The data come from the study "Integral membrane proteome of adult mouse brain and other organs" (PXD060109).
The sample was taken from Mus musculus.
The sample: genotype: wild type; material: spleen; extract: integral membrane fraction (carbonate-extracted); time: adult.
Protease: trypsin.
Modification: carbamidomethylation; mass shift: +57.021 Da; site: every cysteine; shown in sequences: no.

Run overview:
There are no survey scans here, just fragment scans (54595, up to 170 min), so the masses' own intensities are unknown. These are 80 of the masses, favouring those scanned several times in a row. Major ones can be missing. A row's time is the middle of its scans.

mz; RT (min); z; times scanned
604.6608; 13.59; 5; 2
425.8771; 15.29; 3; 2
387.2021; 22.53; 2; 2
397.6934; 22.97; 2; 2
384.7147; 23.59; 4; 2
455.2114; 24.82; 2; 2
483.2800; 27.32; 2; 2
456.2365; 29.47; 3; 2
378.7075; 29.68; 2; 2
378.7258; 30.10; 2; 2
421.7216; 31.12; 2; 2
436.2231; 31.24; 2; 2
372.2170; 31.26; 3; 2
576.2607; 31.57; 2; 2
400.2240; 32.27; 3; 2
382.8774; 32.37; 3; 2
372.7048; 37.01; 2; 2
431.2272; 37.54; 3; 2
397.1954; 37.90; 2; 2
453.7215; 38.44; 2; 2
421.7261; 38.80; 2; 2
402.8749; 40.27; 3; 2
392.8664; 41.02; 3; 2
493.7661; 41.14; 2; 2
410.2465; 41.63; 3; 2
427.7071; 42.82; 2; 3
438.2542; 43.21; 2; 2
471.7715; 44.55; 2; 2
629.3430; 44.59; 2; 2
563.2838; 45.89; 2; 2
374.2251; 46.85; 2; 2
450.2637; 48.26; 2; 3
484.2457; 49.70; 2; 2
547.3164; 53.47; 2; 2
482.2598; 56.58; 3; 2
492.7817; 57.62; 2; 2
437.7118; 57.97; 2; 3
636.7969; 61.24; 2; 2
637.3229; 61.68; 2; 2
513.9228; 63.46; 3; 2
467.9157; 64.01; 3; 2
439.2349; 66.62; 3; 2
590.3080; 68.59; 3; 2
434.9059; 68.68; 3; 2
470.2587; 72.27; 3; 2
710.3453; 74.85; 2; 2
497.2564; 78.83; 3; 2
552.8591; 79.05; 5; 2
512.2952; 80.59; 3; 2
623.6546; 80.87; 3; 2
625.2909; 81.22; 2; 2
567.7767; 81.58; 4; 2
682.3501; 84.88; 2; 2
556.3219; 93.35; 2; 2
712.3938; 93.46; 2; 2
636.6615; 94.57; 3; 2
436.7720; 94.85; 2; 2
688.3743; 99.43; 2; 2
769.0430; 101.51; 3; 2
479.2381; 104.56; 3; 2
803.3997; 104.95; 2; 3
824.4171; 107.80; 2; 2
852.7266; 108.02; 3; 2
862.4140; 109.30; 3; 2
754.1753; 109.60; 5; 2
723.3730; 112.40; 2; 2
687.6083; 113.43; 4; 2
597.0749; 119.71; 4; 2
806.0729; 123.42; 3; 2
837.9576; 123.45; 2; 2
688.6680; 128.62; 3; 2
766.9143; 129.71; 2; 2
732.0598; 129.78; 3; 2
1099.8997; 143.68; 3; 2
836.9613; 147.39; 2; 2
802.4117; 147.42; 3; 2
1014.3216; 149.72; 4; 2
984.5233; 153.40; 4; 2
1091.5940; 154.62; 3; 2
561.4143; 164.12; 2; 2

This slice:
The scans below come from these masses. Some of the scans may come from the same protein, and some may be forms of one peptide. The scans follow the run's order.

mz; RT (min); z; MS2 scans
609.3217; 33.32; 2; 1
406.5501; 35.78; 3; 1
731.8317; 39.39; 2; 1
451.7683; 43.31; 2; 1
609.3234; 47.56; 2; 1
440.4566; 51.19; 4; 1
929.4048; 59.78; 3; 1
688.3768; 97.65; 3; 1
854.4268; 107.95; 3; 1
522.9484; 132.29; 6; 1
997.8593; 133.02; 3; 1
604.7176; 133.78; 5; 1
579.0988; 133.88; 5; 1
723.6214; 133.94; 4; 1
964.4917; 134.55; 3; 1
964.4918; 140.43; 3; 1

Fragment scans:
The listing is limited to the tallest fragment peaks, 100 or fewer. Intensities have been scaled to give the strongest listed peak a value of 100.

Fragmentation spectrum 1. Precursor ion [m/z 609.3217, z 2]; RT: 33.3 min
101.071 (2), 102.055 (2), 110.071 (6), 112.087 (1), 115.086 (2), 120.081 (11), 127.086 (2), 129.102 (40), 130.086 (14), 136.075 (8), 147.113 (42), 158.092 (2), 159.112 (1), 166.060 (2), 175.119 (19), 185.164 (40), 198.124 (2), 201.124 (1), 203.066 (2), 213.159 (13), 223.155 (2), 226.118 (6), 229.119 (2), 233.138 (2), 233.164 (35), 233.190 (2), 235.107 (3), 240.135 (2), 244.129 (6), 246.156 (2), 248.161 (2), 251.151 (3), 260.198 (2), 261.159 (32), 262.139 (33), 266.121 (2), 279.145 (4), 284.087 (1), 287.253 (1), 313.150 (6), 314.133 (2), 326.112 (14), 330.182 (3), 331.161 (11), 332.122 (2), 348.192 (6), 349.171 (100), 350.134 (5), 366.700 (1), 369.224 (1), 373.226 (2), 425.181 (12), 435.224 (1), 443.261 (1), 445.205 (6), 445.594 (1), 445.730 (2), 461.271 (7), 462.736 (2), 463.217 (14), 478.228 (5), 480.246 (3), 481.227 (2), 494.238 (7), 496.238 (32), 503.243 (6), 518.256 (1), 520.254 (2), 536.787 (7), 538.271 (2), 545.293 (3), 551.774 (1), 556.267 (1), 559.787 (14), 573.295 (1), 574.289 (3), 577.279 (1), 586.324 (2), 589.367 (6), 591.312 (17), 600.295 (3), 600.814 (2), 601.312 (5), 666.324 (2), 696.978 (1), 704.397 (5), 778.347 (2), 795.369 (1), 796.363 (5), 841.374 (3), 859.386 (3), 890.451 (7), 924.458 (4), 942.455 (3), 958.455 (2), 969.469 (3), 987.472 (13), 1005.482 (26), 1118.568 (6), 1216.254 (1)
Rank 1: VLS(fo)GEDKSNIK 0.90
Matched peaks: immonium E = 102.055, y1-H2O = 129.102, y1-NH3 = 130.086, y1 = 147.113, a2 = 185.164, b2 = 213.159, y2 = 260.198, internal DKS-H2O = 313.150, internal DKS = 331.161, y4-H2O = 443.261, internal DKSN = 445.205, y8^2+ = 445.730, y4 = 461.271, y9-H2O^2+ = 494.238, b5-H2O = 496.238, y9^2+ = 503.243, y10^2+ = 559.787, y5 = 589.367, parent-NH3^2+ = 600.814, y6 = 704.397, y8 = 890.451, b9 = 958.455, y9-H2O = 987.472, y9 = 1005.482, y10 = 1118.568

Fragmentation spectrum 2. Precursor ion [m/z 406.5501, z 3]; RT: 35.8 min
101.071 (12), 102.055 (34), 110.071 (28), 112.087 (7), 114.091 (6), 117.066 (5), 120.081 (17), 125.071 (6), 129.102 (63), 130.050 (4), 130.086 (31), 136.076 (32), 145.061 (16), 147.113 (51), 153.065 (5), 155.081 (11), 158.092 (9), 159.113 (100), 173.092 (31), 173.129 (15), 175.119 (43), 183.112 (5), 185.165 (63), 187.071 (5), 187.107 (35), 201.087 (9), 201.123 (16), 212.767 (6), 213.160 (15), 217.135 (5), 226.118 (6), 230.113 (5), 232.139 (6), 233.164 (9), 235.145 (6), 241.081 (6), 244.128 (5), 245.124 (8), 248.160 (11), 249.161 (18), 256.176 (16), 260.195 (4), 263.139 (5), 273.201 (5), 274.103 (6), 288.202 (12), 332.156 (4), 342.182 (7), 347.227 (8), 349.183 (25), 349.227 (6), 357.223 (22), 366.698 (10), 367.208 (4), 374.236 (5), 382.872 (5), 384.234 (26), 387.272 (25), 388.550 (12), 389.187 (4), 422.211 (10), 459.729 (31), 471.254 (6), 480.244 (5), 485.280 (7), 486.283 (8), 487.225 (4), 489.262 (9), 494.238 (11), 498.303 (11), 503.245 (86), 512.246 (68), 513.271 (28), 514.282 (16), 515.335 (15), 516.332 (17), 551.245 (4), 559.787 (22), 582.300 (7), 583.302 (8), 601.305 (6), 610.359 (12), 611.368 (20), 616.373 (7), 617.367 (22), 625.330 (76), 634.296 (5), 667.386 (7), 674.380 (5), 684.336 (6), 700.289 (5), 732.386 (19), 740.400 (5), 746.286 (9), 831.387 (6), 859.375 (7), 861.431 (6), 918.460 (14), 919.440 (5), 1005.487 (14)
The same neutral mass as scan 1, at another charge, but 2 min later. A modification may sit on another residue here, which would move the fragments between the two sites. Shared peaks include that scan's b2, y1, y2, y9, y9^2+ and y10^2+.
Rank 1: VLSGEDKS(fo)NIK 0.90
Matched peaks: immonium E = 102.055, y1-H2O = 129.102, y1-NH3 = 130.086, y1 = 147.113, a2 = 185.165, b2 = 213.160, y2 = 260.195, internal SGE = 274.103, y6^2+ = 366.698, y3 = 374.236, y7-H2O^2+ = 422.211, y8^2+ = 459.729, y4-H2O = 471.254, y4 = 489.262, y9-H2O^2+ = 494.238, y9^2+ = 503.245, y10^2+ = 559.787, y5 = 617.367, y6 = 732.386, y7 = 861.431, y8 = 918.460, y9 = 1005.487

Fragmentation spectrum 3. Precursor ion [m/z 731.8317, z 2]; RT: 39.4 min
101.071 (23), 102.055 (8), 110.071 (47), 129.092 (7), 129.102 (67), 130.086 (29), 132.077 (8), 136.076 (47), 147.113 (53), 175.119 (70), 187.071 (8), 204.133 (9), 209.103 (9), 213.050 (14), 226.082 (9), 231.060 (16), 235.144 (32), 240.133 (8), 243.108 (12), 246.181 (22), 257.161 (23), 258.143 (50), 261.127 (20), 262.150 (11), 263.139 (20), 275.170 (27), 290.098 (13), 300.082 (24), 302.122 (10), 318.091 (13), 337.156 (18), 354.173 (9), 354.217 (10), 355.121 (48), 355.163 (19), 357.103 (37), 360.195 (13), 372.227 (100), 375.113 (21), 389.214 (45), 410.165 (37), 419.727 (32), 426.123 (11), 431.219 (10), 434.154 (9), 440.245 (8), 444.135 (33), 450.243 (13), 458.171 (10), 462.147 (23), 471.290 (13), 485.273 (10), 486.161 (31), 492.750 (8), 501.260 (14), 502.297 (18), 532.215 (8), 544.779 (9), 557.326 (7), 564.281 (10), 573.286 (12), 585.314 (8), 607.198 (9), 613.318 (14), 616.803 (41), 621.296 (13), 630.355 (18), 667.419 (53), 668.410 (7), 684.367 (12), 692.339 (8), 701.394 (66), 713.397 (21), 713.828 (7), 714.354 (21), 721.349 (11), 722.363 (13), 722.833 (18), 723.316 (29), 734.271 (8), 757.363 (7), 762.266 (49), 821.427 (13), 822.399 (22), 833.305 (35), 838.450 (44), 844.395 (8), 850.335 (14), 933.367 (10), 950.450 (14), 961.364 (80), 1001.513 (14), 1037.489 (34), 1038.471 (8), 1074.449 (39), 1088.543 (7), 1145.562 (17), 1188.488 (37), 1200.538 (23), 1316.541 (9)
Rank 1: (fo)-SDSGSYHAQINQK 0.85; anything else 0.15
Matched peaks: immonium Q = 101.071, immonium H = 110.071, y1-H2O = 129.102, y1-NH3 = 130.086, immonium Y = 136.076, y1 = 147.113, internal HA = 209.103, b2-H2O = 213.050, b2 = 231.060, internal NQ = 243.108, y2-H2O = 257.161, y2-NH3 = 258.143, y2 = 275.170, a3 = 290.098, b3-H2O = 300.082, b3 = 318.091, b4-H2O = 357.103, b4 = 375.113, y3 = 389.214, y7^2+ = 419.727, a5 = 434.154, b5-H2O = 444.135, internal HAQI = 450.243, b5 = 462.147, y4-NH3 = 485.273, y8-NH3^2+ = 492.750, y8^2+ = 501.260, y4 = 502.297, y9^2+ = 544.779, y10-H2O^2+ = 564.281, y10^2+ = 573.286, b6-H2O = 607.198, y11^2+ = 616.803, y5 = 630.355, y6-NH3 = 684.367, y6 = 701.394, parent-NH3^2+ = 723.316, a7 = 734.271, b7 = 762.266, y7-NH3 = 821.427, b8 = 833.305, y7 = 838.450, a9 = 933.367, b9 = 961.364, y8 = 1001.513, b10 = 1074.449, y9 = 1088.543, y10 = 1145.562, b11 = 1188.488, b12 = 1316.541

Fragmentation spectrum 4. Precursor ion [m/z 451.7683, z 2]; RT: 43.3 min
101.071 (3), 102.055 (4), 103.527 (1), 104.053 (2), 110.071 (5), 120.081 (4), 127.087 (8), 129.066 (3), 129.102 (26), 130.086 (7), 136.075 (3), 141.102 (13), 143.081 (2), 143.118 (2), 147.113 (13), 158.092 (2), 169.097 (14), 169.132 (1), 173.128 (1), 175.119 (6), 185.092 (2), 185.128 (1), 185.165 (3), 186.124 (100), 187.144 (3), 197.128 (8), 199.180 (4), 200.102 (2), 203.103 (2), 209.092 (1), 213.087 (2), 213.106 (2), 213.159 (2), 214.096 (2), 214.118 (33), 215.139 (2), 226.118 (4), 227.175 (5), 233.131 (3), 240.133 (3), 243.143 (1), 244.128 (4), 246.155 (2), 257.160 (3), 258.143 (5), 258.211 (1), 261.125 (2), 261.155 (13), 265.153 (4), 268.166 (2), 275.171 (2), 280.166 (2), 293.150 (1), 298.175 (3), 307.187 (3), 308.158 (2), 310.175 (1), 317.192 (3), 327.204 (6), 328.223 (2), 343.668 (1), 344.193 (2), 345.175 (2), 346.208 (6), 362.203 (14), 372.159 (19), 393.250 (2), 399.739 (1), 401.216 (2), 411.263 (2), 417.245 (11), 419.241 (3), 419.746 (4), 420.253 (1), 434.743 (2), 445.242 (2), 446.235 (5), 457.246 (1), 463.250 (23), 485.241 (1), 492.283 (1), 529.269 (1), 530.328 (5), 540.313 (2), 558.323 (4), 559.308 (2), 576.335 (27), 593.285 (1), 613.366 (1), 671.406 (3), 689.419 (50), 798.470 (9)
Rank 1: NVILTTNK 0.99
Matched peaks: y1-H2O = 129.102, y1-NH3 = 130.086, y1 = 147.113, internal TT-H2O = 185.092, internal VI-CO = 185.165, a2 = 186.124, internal LT-CO = 187.144, internal LT-H2O = 197.128, internal IL-CO = 199.180, internal TT = 203.103, internal VI = 213.159, b2 = 214.118, internal LT = 215.139, internal IL = 227.175, y2-H2O = 243.143, y2-NH3 = 244.128, y2 = 261.155, b3-NH3 = 310.175, b3 = 327.204, internal ILT = 328.223, y3-H2O = 344.193, y3-NH3 = 345.175, y3 = 362.203, y4-H2O = 445.242, y4 = 463.250, y5-H2O = 558.323, y5-NH3 = 559.308, y5 = 576.335, y6-H2O = 671.406, y6 = 689.419

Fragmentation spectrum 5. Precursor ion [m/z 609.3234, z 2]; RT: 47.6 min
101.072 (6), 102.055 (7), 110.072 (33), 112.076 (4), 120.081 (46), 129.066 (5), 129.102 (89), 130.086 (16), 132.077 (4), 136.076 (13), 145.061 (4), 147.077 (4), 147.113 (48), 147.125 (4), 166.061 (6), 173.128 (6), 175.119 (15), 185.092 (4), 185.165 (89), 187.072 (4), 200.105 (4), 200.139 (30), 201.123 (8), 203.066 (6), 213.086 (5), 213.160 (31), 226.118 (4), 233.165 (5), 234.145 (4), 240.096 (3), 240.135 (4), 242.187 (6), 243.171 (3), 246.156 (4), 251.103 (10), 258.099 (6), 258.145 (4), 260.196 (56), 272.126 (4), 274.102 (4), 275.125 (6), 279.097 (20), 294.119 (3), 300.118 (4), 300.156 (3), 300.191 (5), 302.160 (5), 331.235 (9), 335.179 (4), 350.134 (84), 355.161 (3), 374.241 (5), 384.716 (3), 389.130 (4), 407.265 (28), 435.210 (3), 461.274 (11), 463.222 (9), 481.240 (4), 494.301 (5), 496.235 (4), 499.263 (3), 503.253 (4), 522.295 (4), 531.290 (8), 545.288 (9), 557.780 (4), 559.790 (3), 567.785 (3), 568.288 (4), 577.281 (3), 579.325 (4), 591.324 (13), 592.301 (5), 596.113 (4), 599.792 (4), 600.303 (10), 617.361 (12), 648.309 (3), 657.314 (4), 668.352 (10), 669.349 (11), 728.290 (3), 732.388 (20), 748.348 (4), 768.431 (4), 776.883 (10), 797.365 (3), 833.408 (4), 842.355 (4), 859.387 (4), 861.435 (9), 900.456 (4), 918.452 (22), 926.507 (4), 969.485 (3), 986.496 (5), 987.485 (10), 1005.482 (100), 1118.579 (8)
The same precursor as scan 1, but 14 min later. A modification may sit on another residue here, which would move the fragments between the two sites. Recurring here: that scan's b2, y1, y2, y4, y9, y10 and y10^2+.
Rank 1: VLSGEDK(fo)SNIK 0.85; anything else 0.15
Matched peaks: immonium E = 102.055, y1-H2O = 129.102, y1-NH3 = 130.086, y1 = 147.113, a2 = 185.165, b2 = 213.160, internal LSG-H2O = 240.135, y2-H2O = 242.187, y2-NH3 = 243.171, internal LSG = 258.145, y2 = 260.196, internal SGE = 274.102, b3 = 300.191, y3 = 374.241, internal SGED = 389.130, y4 = 461.274, y10^2+ = 559.790, y5 = 617.361, y6 = 732.388, y7 = 861.435, y8 = 918.452, y9 = 1005.482, y10 = 1118.579

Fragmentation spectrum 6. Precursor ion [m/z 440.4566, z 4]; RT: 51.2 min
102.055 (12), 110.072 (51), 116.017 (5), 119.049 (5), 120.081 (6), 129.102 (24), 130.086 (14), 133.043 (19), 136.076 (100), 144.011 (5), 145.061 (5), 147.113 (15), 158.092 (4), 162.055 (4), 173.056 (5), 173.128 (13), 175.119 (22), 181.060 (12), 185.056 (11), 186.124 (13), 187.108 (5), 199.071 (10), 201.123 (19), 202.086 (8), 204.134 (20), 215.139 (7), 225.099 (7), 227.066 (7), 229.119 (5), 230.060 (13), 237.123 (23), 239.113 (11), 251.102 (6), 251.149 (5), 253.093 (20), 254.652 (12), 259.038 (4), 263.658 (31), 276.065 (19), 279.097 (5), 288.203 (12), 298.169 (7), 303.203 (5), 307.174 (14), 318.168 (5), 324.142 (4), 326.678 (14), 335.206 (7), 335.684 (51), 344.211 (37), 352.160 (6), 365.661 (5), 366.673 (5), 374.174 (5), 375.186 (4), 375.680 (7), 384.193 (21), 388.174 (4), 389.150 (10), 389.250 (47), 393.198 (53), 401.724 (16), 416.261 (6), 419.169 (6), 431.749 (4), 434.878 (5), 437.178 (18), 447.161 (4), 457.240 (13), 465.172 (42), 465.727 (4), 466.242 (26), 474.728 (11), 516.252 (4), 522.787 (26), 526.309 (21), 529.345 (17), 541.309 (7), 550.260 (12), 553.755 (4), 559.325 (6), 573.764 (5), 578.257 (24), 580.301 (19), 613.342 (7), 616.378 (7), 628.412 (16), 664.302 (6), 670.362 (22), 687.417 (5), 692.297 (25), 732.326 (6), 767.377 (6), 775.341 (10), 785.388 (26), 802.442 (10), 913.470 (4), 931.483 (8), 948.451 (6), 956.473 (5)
Rank 1: EDTHLNTYDGSHTLR 0.99
Matched peaks: a1 = 102.055, immonium H = 110.072, immonium Y = 136.076, internal GS = 145.061, y1-NH3 = 158.092, internal DG = 173.056, y1 = 175.119, y3-H2O^2+ = 186.124, internal TL = 215.139, internal SH = 225.099, b2-H2O = 227.066, internal TH = 239.113, internal YD-CO = 251.102, internal HL = 251.149, y4-H2O^2+ = 254.652, y4^2+ = 263.658, internal YD = 279.097, y2 = 288.203, y5-H2O^2+ = 298.169, y5^2+ = 307.174, y6-H2O^2+ = 326.678, y6^2+ = 335.684, y7-H2O^2+ = 384.193, y3 = 389.250, y7^2+ = 393.198, b4-H2O = 465.172, y8-H2O^2+ = 465.727, internal THLN = 466.242, y8^2+ = 474.728, y9-H2O^2+ = 516.252, y4 = 526.309, y10-NH3^2+ = 573.764, b5-H2O = 578.257, y5 = 613.342, y6 = 670.362, b6-H2O = 692.297, y7-H2O = 767.377, y7 = 785.388, y8 = 948.451
Probably mixed in: CDLEDERVVGK [z=3] - y1 = 147.113, y2 = 204.134, b2 = 276.065, y3 = 303.203, b3 = 389.150, y6 = 687.417, y7 = 802.442, y8 = 931.483

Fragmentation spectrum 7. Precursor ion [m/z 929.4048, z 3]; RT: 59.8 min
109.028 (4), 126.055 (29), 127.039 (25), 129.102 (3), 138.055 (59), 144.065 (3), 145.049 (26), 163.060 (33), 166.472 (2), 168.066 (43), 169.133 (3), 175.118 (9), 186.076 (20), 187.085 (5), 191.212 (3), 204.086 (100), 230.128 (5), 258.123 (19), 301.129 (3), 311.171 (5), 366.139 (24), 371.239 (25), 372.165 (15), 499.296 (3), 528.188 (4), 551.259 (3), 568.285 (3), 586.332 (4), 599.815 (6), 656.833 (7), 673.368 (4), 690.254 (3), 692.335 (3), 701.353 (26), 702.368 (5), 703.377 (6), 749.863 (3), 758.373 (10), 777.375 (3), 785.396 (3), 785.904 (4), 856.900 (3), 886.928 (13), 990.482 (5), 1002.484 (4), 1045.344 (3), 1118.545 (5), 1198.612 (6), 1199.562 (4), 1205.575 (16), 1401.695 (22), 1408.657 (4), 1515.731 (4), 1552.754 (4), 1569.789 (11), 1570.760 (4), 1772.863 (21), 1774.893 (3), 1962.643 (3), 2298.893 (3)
Rank 1: AWNPVSQN(HexNAc2Hex5)SSQPVR 0.90
Matched peaks: ox HexNAc fragment = 138.055, ox HexNAc fragment = 144.065, ox HexNAc-2H2O = 168.066, y1 = 175.118, ox HexNAc-H2O = 186.076, ox HexNAc = 204.086, a2 = 230.128, b2 = 258.123, internal WN = 301.129, internal NPV = 311.171, ox HexHexNAc = 366.139, y3 = 371.239, b3 = 372.165, y4 = 499.296, ox Hex2HexNAc = 528.188, b5-NH3 = 551.259, b5 = 568.285, y5 = 586.332, y11^2+ = 599.815, y12^2+ = 656.833, y6 = 673.368, y13^2+ = 749.863, Y0^2+ = 785.396, Y0^2+ isotope = 785.904, Y1^2+ = 886.928, y9 = 1002.484, y11 = 1198.612, Y0 = 1569.789, Y1 = 1772.863

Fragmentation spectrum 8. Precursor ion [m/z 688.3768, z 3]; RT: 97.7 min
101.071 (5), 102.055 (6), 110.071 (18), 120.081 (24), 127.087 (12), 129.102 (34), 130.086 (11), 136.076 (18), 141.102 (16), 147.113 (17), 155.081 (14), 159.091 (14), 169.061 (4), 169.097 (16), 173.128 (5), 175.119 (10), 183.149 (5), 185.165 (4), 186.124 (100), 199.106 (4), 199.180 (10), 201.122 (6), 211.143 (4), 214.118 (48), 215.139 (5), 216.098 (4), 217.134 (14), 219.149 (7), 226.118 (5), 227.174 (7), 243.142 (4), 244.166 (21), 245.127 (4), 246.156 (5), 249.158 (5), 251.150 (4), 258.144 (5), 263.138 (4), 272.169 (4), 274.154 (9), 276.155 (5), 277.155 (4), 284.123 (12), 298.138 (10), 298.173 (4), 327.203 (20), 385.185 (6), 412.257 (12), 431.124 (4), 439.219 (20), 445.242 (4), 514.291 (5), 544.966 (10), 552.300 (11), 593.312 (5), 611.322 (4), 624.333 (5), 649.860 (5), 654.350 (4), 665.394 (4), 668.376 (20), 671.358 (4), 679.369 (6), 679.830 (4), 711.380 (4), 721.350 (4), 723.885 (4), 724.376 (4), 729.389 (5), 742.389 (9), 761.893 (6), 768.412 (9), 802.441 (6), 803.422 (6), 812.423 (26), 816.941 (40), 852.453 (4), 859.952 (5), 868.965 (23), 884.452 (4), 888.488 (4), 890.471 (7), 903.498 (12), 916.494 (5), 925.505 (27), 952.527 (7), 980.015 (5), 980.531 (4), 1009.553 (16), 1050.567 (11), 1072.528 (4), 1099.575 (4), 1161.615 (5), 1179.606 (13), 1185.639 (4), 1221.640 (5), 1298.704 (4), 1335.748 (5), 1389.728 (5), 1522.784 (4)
Compared with scan 4, this peptide measures about 1160.59 Da heavier. Recurring here: scan 4's b2, b3 and y1. Shifted by that mass: scan 4's y3 to 1522.784 (y12 here).
Rank 1: NVILTTNKEFTLHIYEK 0.99
Matched peaks: immonium E = 102.055, immonium H = 110.071, immonium F = 120.081, y1-H2O = 129.102, y1-NH3 = 130.086, immonium Y = 136.076, y1 = 147.113, a2 = 186.124, internal IL-CO = 199.180, b2 = 214.118, internal LT = 215.139, internal TN = 216.098, internal IL = 227.174, internal IY-CO = 249.158, internal LH = 251.150, y2-H2O = 258.144, y2 = 276.155, internal IY = 277.155, b3 = 327.203, y3 = 439.219, internal TTNK = 445.242, y4 = 552.300, y10^2+ = 654.350, y5-H2O = 671.358, b12-NH3^2+ = 679.369, y11^2+ = 711.380, y12^2+ = 761.893, y6 = 802.441, y13-H2O^2+ = 803.422, y13^2+ = 812.423, y14-H2O^2+ = 859.952, y14^2+ = 868.965, y7 = 903.498, y15-H2O^2+ = 916.494, y15^2+ = 925.505, y8 = 1050.567, y9 = 1179.606, y12 = 1522.784

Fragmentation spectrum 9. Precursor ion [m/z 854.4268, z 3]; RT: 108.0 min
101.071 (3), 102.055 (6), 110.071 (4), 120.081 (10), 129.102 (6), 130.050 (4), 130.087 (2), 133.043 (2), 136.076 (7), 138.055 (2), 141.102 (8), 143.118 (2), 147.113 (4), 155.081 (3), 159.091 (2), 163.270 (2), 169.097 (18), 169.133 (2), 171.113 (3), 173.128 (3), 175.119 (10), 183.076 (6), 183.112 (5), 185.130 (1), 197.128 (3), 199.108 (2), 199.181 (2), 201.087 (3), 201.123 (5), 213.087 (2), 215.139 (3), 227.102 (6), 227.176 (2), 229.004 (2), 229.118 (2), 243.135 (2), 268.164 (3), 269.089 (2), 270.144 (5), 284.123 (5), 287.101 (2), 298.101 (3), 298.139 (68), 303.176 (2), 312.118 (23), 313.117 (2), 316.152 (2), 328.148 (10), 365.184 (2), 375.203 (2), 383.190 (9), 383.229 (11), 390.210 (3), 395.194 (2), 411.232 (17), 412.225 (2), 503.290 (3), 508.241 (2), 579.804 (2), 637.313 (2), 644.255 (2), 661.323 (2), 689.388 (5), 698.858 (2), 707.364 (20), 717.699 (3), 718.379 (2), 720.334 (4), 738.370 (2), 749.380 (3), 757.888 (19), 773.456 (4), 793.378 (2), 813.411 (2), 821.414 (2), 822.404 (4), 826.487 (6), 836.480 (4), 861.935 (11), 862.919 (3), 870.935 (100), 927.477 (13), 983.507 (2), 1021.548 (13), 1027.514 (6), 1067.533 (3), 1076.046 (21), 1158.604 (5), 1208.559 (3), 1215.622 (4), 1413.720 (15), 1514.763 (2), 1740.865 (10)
Rank 1: (pyro)-QAEVPAEIPETPTGHGQFSVLSQR 0.99
Matched peaks: immonium Q = 101.071, immonium E = 102.055, immonium H = 110.071, immonium F = 120.081, internal PA-CO = 141.102, a2 = 155.081, internal PA = 169.097, internal VP-CO = 169.133, internal TP-CO = 171.113, internal LS-CO = 173.128, y1 = 175.119, b2 = 183.076, internal LS-H2O = 183.112, internal VP = 197.128, internal TP = 199.108, internal AE = 201.087, internal LS = 201.123, internal EI-CO = 215.139, internal PE = 227.102, internal EV = 229.118, internal EI = 243.135, internal VPA = 268.164, a3 = 284.123, internal PAE = 298.139, y2 = 303.176, b3 = 312.118, internal PET = 328.148, y3 = 390.210, y4 = 503.290, b5 = 508.241, y10^2+ = 579.804, y6 = 689.388, y13-NH3^2+ = 698.858, y13^2+ = 707.364, y14-NH3^2+ = 749.380, y14^2+ = 757.888, y15-H2O^2+ = 813.411, b8 = 821.414, y15^2+ = 822.404, y16-H2O^2+ = 861.935, y16^2+ = 870.935, y17^2+ = 927.477, y9 = 1021.548, y19^2+ = 1027.514, y20-NH3^2+ = 1067.533, y20^2+ = 1076.046, y10 = 1158.604, y11 = 1215.622, y13 = 1413.720, y14 = 1514.763, y16 = 1740.865

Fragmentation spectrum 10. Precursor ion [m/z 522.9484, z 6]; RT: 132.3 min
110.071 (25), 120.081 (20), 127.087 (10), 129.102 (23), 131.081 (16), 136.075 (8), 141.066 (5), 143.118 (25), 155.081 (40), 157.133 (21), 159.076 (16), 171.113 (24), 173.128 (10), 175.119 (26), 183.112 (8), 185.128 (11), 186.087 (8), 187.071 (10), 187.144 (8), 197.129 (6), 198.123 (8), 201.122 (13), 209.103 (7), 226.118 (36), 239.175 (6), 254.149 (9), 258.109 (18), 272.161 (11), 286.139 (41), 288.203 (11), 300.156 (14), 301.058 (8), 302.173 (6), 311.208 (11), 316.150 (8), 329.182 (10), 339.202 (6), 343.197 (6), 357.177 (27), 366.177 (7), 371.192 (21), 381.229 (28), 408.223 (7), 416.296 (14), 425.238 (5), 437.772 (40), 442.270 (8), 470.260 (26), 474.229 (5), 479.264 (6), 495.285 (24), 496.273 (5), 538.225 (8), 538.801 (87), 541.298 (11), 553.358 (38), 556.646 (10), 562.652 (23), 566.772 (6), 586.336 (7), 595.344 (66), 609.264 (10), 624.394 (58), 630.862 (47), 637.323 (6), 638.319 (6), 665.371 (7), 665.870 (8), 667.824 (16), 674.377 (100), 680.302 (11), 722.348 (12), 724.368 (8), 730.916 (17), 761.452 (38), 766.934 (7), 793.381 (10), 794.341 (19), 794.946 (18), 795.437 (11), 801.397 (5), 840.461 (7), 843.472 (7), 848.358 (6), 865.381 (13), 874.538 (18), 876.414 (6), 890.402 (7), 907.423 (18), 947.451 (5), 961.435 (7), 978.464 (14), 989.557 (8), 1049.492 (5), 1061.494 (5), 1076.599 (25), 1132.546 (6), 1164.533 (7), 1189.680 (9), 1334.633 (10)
Rank 1: VADALANAAGHLDDLPGALSALSDLHAHKLR 0.99
Matched peaks: immonium H = 110.071, internal PG-CO = 127.087, internal SA-CO = 131.081, internal SA-H2O = 141.066, a2 = 143.118, internal PG = 155.081, internal AL-CO = 157.133, internal SA = 159.076, b2 = 171.113, internal LS-CO = 173.128, y1 = 175.119, internal LS-H2O = 183.112, internal AL = 185.128, internal AN = 186.087, internal AD = 187.071, internal LS = 201.122, internal HA = 209.103, internal PGA = 226.118, internal ALS-H2O = 254.149, internal ADA = 258.109, internal ALS = 272.161, b3 = 286.139, y2 = 288.203, internal DAL = 300.156, internal LSD = 316.150, a4 = 329.182, internal LPGA = 339.202, internal ALSA = 343.197, b4 = 357.177, internal HLD = 366.177, internal ADAL = 371.192, y6^2+ = 381.229, y3 = 416.296, y7^2+ = 437.772, b5 = 470.260, y8^2+ = 495.285, y9^2+ = 538.801, b6 = 541.298, y4 = 553.358, y16^3+ = 562.652, y10-H2O^2+ = 586.336, y10^2+ = 595.344, y5 = 624.394, y11^2+ = 630.862, b7-NH3 = 638.319, y12-H2O^2+ = 665.371, y12-NH3^2+ = 665.870, b14^2+ = 667.824, y12^2+ = 674.377, b15^2+ = 724.368, y13^2+ = 730.916, y6 = 761.452, y15^2+ = 794.946, b17^2+ = 801.397, y16^2+ = 843.472, y7 = 874.538, y8 = 989.557, y9 = 1076.599, y10 = 1189.680, b14 = 1334.633

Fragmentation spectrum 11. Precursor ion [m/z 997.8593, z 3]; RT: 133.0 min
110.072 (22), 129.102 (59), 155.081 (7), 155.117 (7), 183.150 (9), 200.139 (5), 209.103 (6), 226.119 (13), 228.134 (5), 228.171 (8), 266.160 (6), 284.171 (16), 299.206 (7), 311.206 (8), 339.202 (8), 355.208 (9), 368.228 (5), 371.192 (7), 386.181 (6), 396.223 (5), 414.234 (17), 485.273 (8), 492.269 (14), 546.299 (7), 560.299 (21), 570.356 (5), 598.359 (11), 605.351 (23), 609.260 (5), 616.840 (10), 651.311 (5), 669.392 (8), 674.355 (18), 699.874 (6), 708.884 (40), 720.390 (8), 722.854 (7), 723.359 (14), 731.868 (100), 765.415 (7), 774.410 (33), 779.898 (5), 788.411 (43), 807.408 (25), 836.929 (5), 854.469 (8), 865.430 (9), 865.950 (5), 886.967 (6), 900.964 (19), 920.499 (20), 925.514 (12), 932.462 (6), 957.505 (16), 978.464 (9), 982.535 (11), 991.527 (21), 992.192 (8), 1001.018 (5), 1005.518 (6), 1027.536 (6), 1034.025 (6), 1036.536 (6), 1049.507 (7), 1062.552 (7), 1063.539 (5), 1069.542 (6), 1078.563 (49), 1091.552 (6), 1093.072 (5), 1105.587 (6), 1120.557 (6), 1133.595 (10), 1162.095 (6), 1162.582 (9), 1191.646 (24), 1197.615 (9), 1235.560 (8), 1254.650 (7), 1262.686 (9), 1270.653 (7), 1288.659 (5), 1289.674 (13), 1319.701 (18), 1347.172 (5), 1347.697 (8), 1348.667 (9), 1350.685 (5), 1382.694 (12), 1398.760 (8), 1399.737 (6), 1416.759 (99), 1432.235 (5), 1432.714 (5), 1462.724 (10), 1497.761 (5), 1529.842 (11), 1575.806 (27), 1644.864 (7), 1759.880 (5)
Rank 1: KVADALANAAGHLDDLPGALSALSDLHAHK 0.99
Matched peaks: immonium H = 110.072, y1-H2O = 129.102, internal PG = 155.081, internal HA = 209.103, internal PGA = 226.119, b2 = 228.171, y2-H2O = 266.160, y2 = 284.171, b3 = 299.206, internal LPGA = 339.202, y3 = 355.208, internal ADAL = 371.192, b4-H2O = 396.223, b4 = 414.234, b5 = 485.273, y4 = 492.269, b12^2+ = 560.299, a6 = 570.356, b6 = 598.359, y5 = 605.351, b13^2+ = 616.840, b7 = 669.392, b14^2+ = 674.355, y14-H2O^2+ = 699.874, y14^2+ = 708.884, y6 = 720.390, b15-H2O^2+ = 722.854, b15-NH3^2+ = 723.359, b15^2+ = 731.868, y15^2+ = 765.415, b16-NH3^2+ = 779.898, b16^2+ = 788.411, y7 = 807.408, b17^2+ = 836.929, b9 = 854.469, b18^2+ = 865.430, b19^2+ = 900.964, y8 = 920.499, b10 = 925.514, b20^2+ = 957.505, b11 = 982.535, y9 = 991.527, parent-NH3^3+ = 992.192, b21^2+ = 1001.018, y19^2+ = 1005.518, b22-H2O^2+ = 1027.536, y20^2+ = 1034.025, b22^2+ = 1036.536, y21^2+ = 1069.542, y10 = 1078.563, b23^2+ = 1093.072, y23^2+ = 1162.095, y11 = 1191.646, y24^2+ = 1197.615, y12 = 1262.686, y26^2+ = 1289.674, y13 = 1319.701, y27^2+ = 1347.172, b14 = 1347.697, y28^2+ = 1382.694, y14-H2O = 1398.760, y14-NH3 = 1399.737, y14 = 1416.759, y29^2+ = 1432.235, b15 = 1462.724, y15 = 1529.842, b16 = 1575.806, y16 = 1644.864, y17 = 1759.880

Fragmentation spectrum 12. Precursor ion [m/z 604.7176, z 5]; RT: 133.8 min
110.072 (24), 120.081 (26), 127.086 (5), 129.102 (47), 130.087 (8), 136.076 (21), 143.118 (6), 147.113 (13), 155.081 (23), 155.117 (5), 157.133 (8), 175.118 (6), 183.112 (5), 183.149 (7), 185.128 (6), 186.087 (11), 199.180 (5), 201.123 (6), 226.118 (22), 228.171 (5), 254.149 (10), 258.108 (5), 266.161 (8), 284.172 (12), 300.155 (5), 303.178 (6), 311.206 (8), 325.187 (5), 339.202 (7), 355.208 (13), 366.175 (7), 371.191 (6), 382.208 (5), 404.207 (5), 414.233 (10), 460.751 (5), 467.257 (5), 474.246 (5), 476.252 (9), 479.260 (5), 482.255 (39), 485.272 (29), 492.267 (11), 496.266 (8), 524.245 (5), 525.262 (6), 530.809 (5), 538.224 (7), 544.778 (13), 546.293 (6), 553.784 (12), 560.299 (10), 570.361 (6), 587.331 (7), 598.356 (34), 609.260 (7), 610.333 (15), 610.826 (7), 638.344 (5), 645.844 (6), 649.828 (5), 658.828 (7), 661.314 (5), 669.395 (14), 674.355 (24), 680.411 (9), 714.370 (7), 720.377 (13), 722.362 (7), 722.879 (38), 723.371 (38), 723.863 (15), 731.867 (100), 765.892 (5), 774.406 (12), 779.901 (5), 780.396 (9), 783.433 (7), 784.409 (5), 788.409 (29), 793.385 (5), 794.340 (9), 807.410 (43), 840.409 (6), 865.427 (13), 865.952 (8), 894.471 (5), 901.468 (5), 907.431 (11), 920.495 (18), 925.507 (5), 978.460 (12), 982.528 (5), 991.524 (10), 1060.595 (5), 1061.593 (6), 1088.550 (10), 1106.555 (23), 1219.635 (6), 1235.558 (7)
Against scan 11, the neutral mass is about 28.00 Da heavier. The peaks in common include scan 11's b16^2+, y2, y3, y4, y6, y7, y8 and y9. Shifted by that mass, divided by the ion's charge: scan 11's y10 to 1106.555, y11 to 1219.635, y14^2+ to 722.879.
Rank 1: KVADALANAAGHLDDLPGALS(fo)ALSDLHAHK 0.90
Matched peaks: immonium H = 110.072, internal PG-CO = 127.086, y1-H2O = 129.102, y1-NH3 = 130.087, y1 = 147.113, internal PG = 155.081, internal AL-CO = 157.133, internal LS-H2O = 183.112, internal AL = 185.128, internal AN = 186.087, internal LS = 201.123, internal PGA = 226.118, b2 = 228.171, internal ADA = 258.108, y2-H2O = 266.161, y2 = 284.172, internal DAL = 300.155, y5^2+ = 303.178, internal LPGA = 339.202, y3 = 355.208, internal HLD = 366.175, internal ADAL = 371.191, y7^2+ = 404.207, b4 = 414.233, y8^2+ = 460.751, b5-H2O = 467.257, y14^3+ = 482.255, b5 = 485.272, y4 = 492.267, y9^2+ = 496.266, internal PGALS(fo)A = 525.262, y10-H2O^2+ = 544.778, y10^2+ = 553.784, b12^2+ = 560.299, a6 = 570.361, b6 = 598.356, y12^2+ = 645.844, b7 = 669.395, b14^2+ = 674.355, y14-NH3^2+ = 714.370, y6 = 720.377, y14^2+ = 722.879, b15^2+ = 731.867, b16-NH3^2+ = 779.901, b16-NH3^2+ isotope = 780.396, b8 = 783.433, b16^2+ = 788.409, y7 = 807.410, y8 = 920.495, b10 = 925.507, b11 = 982.528, y9 = 991.524, y10-H2O = 1088.550, y10 = 1106.555, y11 = 1219.635

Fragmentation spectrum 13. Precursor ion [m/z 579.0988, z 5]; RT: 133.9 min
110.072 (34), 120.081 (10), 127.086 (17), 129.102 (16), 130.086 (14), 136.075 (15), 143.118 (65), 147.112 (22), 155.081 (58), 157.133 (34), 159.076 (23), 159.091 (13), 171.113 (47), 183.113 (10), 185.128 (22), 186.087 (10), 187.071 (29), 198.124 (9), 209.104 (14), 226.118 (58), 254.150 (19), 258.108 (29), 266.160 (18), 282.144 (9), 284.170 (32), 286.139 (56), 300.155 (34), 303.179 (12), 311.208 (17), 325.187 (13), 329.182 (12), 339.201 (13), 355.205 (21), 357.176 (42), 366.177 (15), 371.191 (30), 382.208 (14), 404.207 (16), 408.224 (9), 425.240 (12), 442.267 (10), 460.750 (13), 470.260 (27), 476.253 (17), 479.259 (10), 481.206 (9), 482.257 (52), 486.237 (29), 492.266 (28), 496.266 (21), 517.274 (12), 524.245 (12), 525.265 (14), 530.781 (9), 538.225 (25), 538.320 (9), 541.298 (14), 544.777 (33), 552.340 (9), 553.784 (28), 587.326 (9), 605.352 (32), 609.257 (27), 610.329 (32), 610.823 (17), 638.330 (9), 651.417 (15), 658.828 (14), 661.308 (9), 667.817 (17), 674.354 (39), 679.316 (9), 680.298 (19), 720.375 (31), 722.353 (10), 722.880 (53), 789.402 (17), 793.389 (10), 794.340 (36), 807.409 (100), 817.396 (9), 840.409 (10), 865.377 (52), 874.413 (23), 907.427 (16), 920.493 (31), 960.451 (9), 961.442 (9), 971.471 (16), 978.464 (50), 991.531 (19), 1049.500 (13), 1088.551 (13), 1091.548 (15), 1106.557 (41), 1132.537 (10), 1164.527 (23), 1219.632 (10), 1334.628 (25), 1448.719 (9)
Relative to scan 12, the neutral mass is about 128.09 Da lighter. The peaks in common include scan 12's y8^2+, y9, y9^2+, y10, y10^2+, y11, y14^2+ and y14^3+. Shifted by that mass, divided by the ion's charge: that scan's b4 to 286.139 (b3 here), b5 to 357.176 (b4 here), b6 to 470.260 (b5 here), b7 to 541.298 (b6 here), b15^2+ to 667.817 (b14^2+ here).
Rank 1: VADALANAAGHLDDLPGALS(fo)ALSDLHAHK 0.90
Matched peaks: immonium H = 110.072, internal PG-CO = 127.086, y1-H2O = 129.102, y1-NH3 = 130.086, a2 = 143.118, y1 = 147.112, internal PG = 155.081, internal AL-CO = 157.133, internal AD-CO = 159.076, b2 = 171.113, internal AL = 185.128, internal AN = 186.087, internal AD = 187.071, internal HA = 209.104, internal PGA = 226.118, internal ADA = 258.108, y2-H2O = 266.160, y2 = 284.170, b3 = 286.139, internal DAL = 300.155, y5^2+ = 303.179, a4 = 329.182, internal LPGA = 339.201, y3 = 355.205, b4 = 357.176, internal HLD = 366.177, internal ADAL = 371.191, y7^2+ = 404.207, a5 = 442.267, y8^2+ = 460.750, b5 = 470.260, internal HLDD = 481.206, y14^3+ = 482.257, y4 = 492.266, y9^2+ = 496.266, internal PGALS(fo)A = 525.265, b6 = 541.298, y10-H2O^2+ = 544.777, y10^2+ = 553.784, y5 = 605.352, y11^2+ = 610.329, b14^2+ = 667.817, y13^2+ = 674.354, y6 = 720.375, y14^2+ = 722.880, y7-H2O = 789.402, y7 = 807.409, y8 = 920.493, y9 = 991.531, y10-H2O = 1088.551, y10 = 1106.557, y11 = 1219.632, b14 = 1334.628

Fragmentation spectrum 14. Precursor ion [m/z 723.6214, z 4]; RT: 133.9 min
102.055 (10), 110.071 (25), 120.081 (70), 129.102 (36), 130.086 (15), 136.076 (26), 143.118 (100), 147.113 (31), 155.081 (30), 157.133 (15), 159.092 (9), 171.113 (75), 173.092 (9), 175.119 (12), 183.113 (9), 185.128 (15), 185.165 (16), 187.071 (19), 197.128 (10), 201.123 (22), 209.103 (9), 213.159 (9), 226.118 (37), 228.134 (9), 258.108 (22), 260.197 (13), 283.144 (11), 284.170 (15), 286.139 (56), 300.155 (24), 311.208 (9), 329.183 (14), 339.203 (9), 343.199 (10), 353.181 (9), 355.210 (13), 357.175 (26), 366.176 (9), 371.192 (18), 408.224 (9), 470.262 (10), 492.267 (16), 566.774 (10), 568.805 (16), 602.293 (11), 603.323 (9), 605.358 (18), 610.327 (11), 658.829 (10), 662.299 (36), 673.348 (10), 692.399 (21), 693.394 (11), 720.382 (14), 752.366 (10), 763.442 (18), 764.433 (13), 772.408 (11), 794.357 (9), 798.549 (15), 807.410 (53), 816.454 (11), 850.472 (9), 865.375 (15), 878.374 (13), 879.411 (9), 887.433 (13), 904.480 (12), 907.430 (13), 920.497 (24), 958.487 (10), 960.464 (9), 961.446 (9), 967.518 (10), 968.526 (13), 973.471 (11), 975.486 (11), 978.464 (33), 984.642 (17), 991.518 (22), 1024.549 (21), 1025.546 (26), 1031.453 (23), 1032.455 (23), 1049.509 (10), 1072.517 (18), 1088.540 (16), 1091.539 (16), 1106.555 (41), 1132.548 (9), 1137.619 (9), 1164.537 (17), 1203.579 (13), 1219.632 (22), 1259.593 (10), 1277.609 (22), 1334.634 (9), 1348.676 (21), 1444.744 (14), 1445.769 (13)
The same neutral mass as scan 13, at another charge and at about the same time. The peaks in common include scan 13's y5, y6, y7, y8, y9, y10, y11 and y11^2+.
Rank 1: VADALANAAGHLDDLPGALS(fo)ALSDLHAHK 0.90
Matched peaks: immonium H = 110.071, y1-H2O = 129.102, y1-NH3 = 130.086, a2 = 143.118, y1 = 147.113, b2 = 171.113, internal PGA = 226.118, internal ADA = 258.108, y2 = 284.170, b3 = 286.139, internal DAL = 300.155, a4 = 329.183, internal LPGA = 339.203, y3 = 355.210, b4 = 357.175, internal HLD = 366.176, internal ADAL = 371.192, b5 = 470.262, y4 = 492.267, y5 = 605.358, y11^2+ = 610.327, y6 = 720.382, y7 = 807.410, y8 = 920.497, b11-H2O = 973.471, y9 = 991.518, y10-H2O = 1088.540, y10 = 1106.555, y11 = 1219.632, b14 = 1334.634, y14 = 1444.744

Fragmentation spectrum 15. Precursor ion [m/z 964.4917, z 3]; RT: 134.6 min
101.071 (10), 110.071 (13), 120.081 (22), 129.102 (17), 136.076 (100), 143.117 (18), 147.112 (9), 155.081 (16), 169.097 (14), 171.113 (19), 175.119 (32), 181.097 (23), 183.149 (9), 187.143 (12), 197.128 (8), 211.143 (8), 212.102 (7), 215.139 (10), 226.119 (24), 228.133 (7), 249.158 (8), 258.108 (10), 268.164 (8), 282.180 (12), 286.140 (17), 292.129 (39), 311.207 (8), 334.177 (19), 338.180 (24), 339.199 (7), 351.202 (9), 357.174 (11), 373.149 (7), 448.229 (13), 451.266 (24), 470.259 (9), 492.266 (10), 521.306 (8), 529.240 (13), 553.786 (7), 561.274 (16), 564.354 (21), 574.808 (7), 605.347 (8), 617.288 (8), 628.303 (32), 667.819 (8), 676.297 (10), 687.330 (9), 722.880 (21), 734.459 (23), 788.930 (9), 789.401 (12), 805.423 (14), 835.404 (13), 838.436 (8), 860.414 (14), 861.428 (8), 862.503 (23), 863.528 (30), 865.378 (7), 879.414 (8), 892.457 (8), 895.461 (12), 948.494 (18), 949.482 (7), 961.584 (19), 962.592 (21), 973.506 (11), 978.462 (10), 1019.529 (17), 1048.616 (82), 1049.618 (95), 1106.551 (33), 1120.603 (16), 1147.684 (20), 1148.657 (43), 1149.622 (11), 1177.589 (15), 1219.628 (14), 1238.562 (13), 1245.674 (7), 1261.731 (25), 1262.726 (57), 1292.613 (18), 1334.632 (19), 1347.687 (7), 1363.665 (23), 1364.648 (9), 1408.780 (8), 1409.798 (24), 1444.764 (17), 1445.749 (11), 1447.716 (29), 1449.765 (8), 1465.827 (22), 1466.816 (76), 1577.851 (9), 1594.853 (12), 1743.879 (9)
Same neutral mass as scan 14, at another charge. A modification may sit on another residue here, which would move the fragments between the two sites. The peaks in common include scan 14's b4, b5, b14, y1, y4, y5, y10 and y14.
Rank 1: VADALANAAGHLDDLPGALSALS(fo)DLHAHK 0.85; anything else 0.15
Matched peaks: immonium H = 110.071, y1-H2O = 129.102, a2 = 143.117, y1 = 147.112, b2 = 171.113, b3 = 286.140, y3-NH3 = 338.180, b4 = 357.174, b5 = 470.259, y4 = 492.266, y10^2+ = 553.786, y5 = 605.347, b14^2+ = 667.819, y14^2+ = 722.880, y7 = 835.404, y8 = 948.494, y9 = 1019.529, y10 = 1106.551, b13 = 1219.628, b14 = 1334.632, y13 = 1347.687, b28-NH3^2+ = 1364.648, y14 = 1444.764, b15 = 1447.716

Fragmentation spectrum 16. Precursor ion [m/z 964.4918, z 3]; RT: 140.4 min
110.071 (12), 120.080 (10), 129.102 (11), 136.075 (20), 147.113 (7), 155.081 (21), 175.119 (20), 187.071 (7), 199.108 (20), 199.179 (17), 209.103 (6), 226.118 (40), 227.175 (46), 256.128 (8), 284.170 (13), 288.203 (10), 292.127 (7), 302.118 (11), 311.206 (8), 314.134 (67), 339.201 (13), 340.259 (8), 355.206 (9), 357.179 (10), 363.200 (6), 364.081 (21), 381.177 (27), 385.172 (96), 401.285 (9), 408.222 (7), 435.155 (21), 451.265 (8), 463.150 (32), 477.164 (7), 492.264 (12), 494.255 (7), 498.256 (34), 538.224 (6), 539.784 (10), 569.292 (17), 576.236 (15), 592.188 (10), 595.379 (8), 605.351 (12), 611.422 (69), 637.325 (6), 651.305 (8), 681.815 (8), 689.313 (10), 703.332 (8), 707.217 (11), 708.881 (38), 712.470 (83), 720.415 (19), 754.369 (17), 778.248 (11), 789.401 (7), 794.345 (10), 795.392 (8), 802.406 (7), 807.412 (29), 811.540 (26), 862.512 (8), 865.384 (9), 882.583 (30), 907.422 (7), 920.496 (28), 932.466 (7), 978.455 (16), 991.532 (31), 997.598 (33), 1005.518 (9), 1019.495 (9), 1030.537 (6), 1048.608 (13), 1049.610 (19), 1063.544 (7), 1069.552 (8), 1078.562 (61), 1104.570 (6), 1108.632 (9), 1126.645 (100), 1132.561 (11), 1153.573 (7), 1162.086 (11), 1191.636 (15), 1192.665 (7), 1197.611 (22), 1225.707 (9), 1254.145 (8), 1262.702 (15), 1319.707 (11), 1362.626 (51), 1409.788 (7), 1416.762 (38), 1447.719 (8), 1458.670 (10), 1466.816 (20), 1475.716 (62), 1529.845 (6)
Same precursor as scan 15, but 6 min later. A modification may sit on another residue here, which would move the fragments between the two sites. Recurring here: scan 15's y1, y4 and y5.
Rank 1: (fo)-VADALANAAGHLDDLPGALSALSDLHAHK 0.85; anything else 0.15
Matched peaks: immonium H = 110.071, y1-H2O = 129.102, y1 = 147.113, internal PG = 155.081, internal AD = 187.071, b2 = 199.108, internal HA = 209.103, internal PGA = 226.118, y2 = 284.170, b3 = 314.134, internal LPGA = 339.201, y3 = 355.206, a4 = 357.179, b4 = 385.172, y4 = 492.264, b5 = 498.256, y10^2+ = 539.784, b6 = 569.292, y5 = 605.351, b14^2+ = 681.815, y14^2+ = 708.881, b8 = 754.369, y7-H2O = 789.401, y7 = 807.412, y8 = 920.496, y9 = 991.532, y19^2+ = 1005.518, b11 = 1019.495, y21^2+ = 1069.552, y10 = 1078.562, b12 = 1132.561, y23-NH3^2+ = 1153.573, y23^2+ = 1162.086, y11 = 1191.636, y24^2+ = 1197.611, y25^2+ = 1254.145, y12 = 1262.702, y13 = 1319.707, b14 = 1362.626, y14 = 1416.762, a15 = 1447.719, b15-NH3 = 1458.670, b15 = 1475.716, y15 = 1529.845

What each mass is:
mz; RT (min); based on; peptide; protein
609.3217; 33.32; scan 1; VLS(fo)GEDKSNIK; Hba (or a close relative)
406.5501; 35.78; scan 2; VLSGEDKS(fo)NIK; Hba (or a close relative)
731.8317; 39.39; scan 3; (fo)-SDSGSYHAQINQK; Ly9
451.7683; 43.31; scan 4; NVILTTNK; Ly9
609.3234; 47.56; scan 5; VLSGEDK(fo)SNIK; Hba (or a close relative)
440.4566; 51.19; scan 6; EDTHLNTYDGSHTLR; Ly9
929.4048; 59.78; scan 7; AWNPVSQN(HexNAc2Hex5)SSQPVR; Ly9
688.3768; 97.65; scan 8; NVILTTNKEFTLHIYEK; Ly9
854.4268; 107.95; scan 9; (pyro)-QAEVPAEIPETPTGHGQFSVLSQR; Ly9
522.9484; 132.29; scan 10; VADALANAAGHLDDLPGALSALSDLHAHKLR; a variant or close relative of Hba
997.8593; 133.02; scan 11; KVADALANAAGHLDDLPGALSALSDLHAHK; a variant or close relative of Hba
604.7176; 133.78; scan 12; KVADALANAAGHLDDLPGALS(fo)ALSDLHAHK; a variant or close relative of Hba
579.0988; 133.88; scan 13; VADALANAAGHLDDLPGALS(fo)ALSDLHAHK; a variant or close relative of Hba
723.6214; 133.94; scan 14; VADALANAAGHLDDLPGALS(fo)ALSDLHAHK; a variant or close relative of Hba
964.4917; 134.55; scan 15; VADALANAAGHLDDLPGALSALS(fo)DLHAHK; a variant or close relative of Hba
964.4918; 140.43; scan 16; (fo)-VADALANAAGHLDDLPGALSALSDLHAHK; a variant or close relative of Hba

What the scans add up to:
- Scans 1, 2, 5, 10, 11, 12, 13, 14, 15 and 16: 4 peptides of Hemoglobin subunit alpha (Hba, P01942) or of its close relatives.
- Scans 3, 4, 6, 7, 8 and 9: 6 peptides of T-lymphocyte surface antigen Ly-9 (Ly9, Q01965). These scans cover residues 124-153, 194-208, 224-237 and 489-512 of its 654 residues.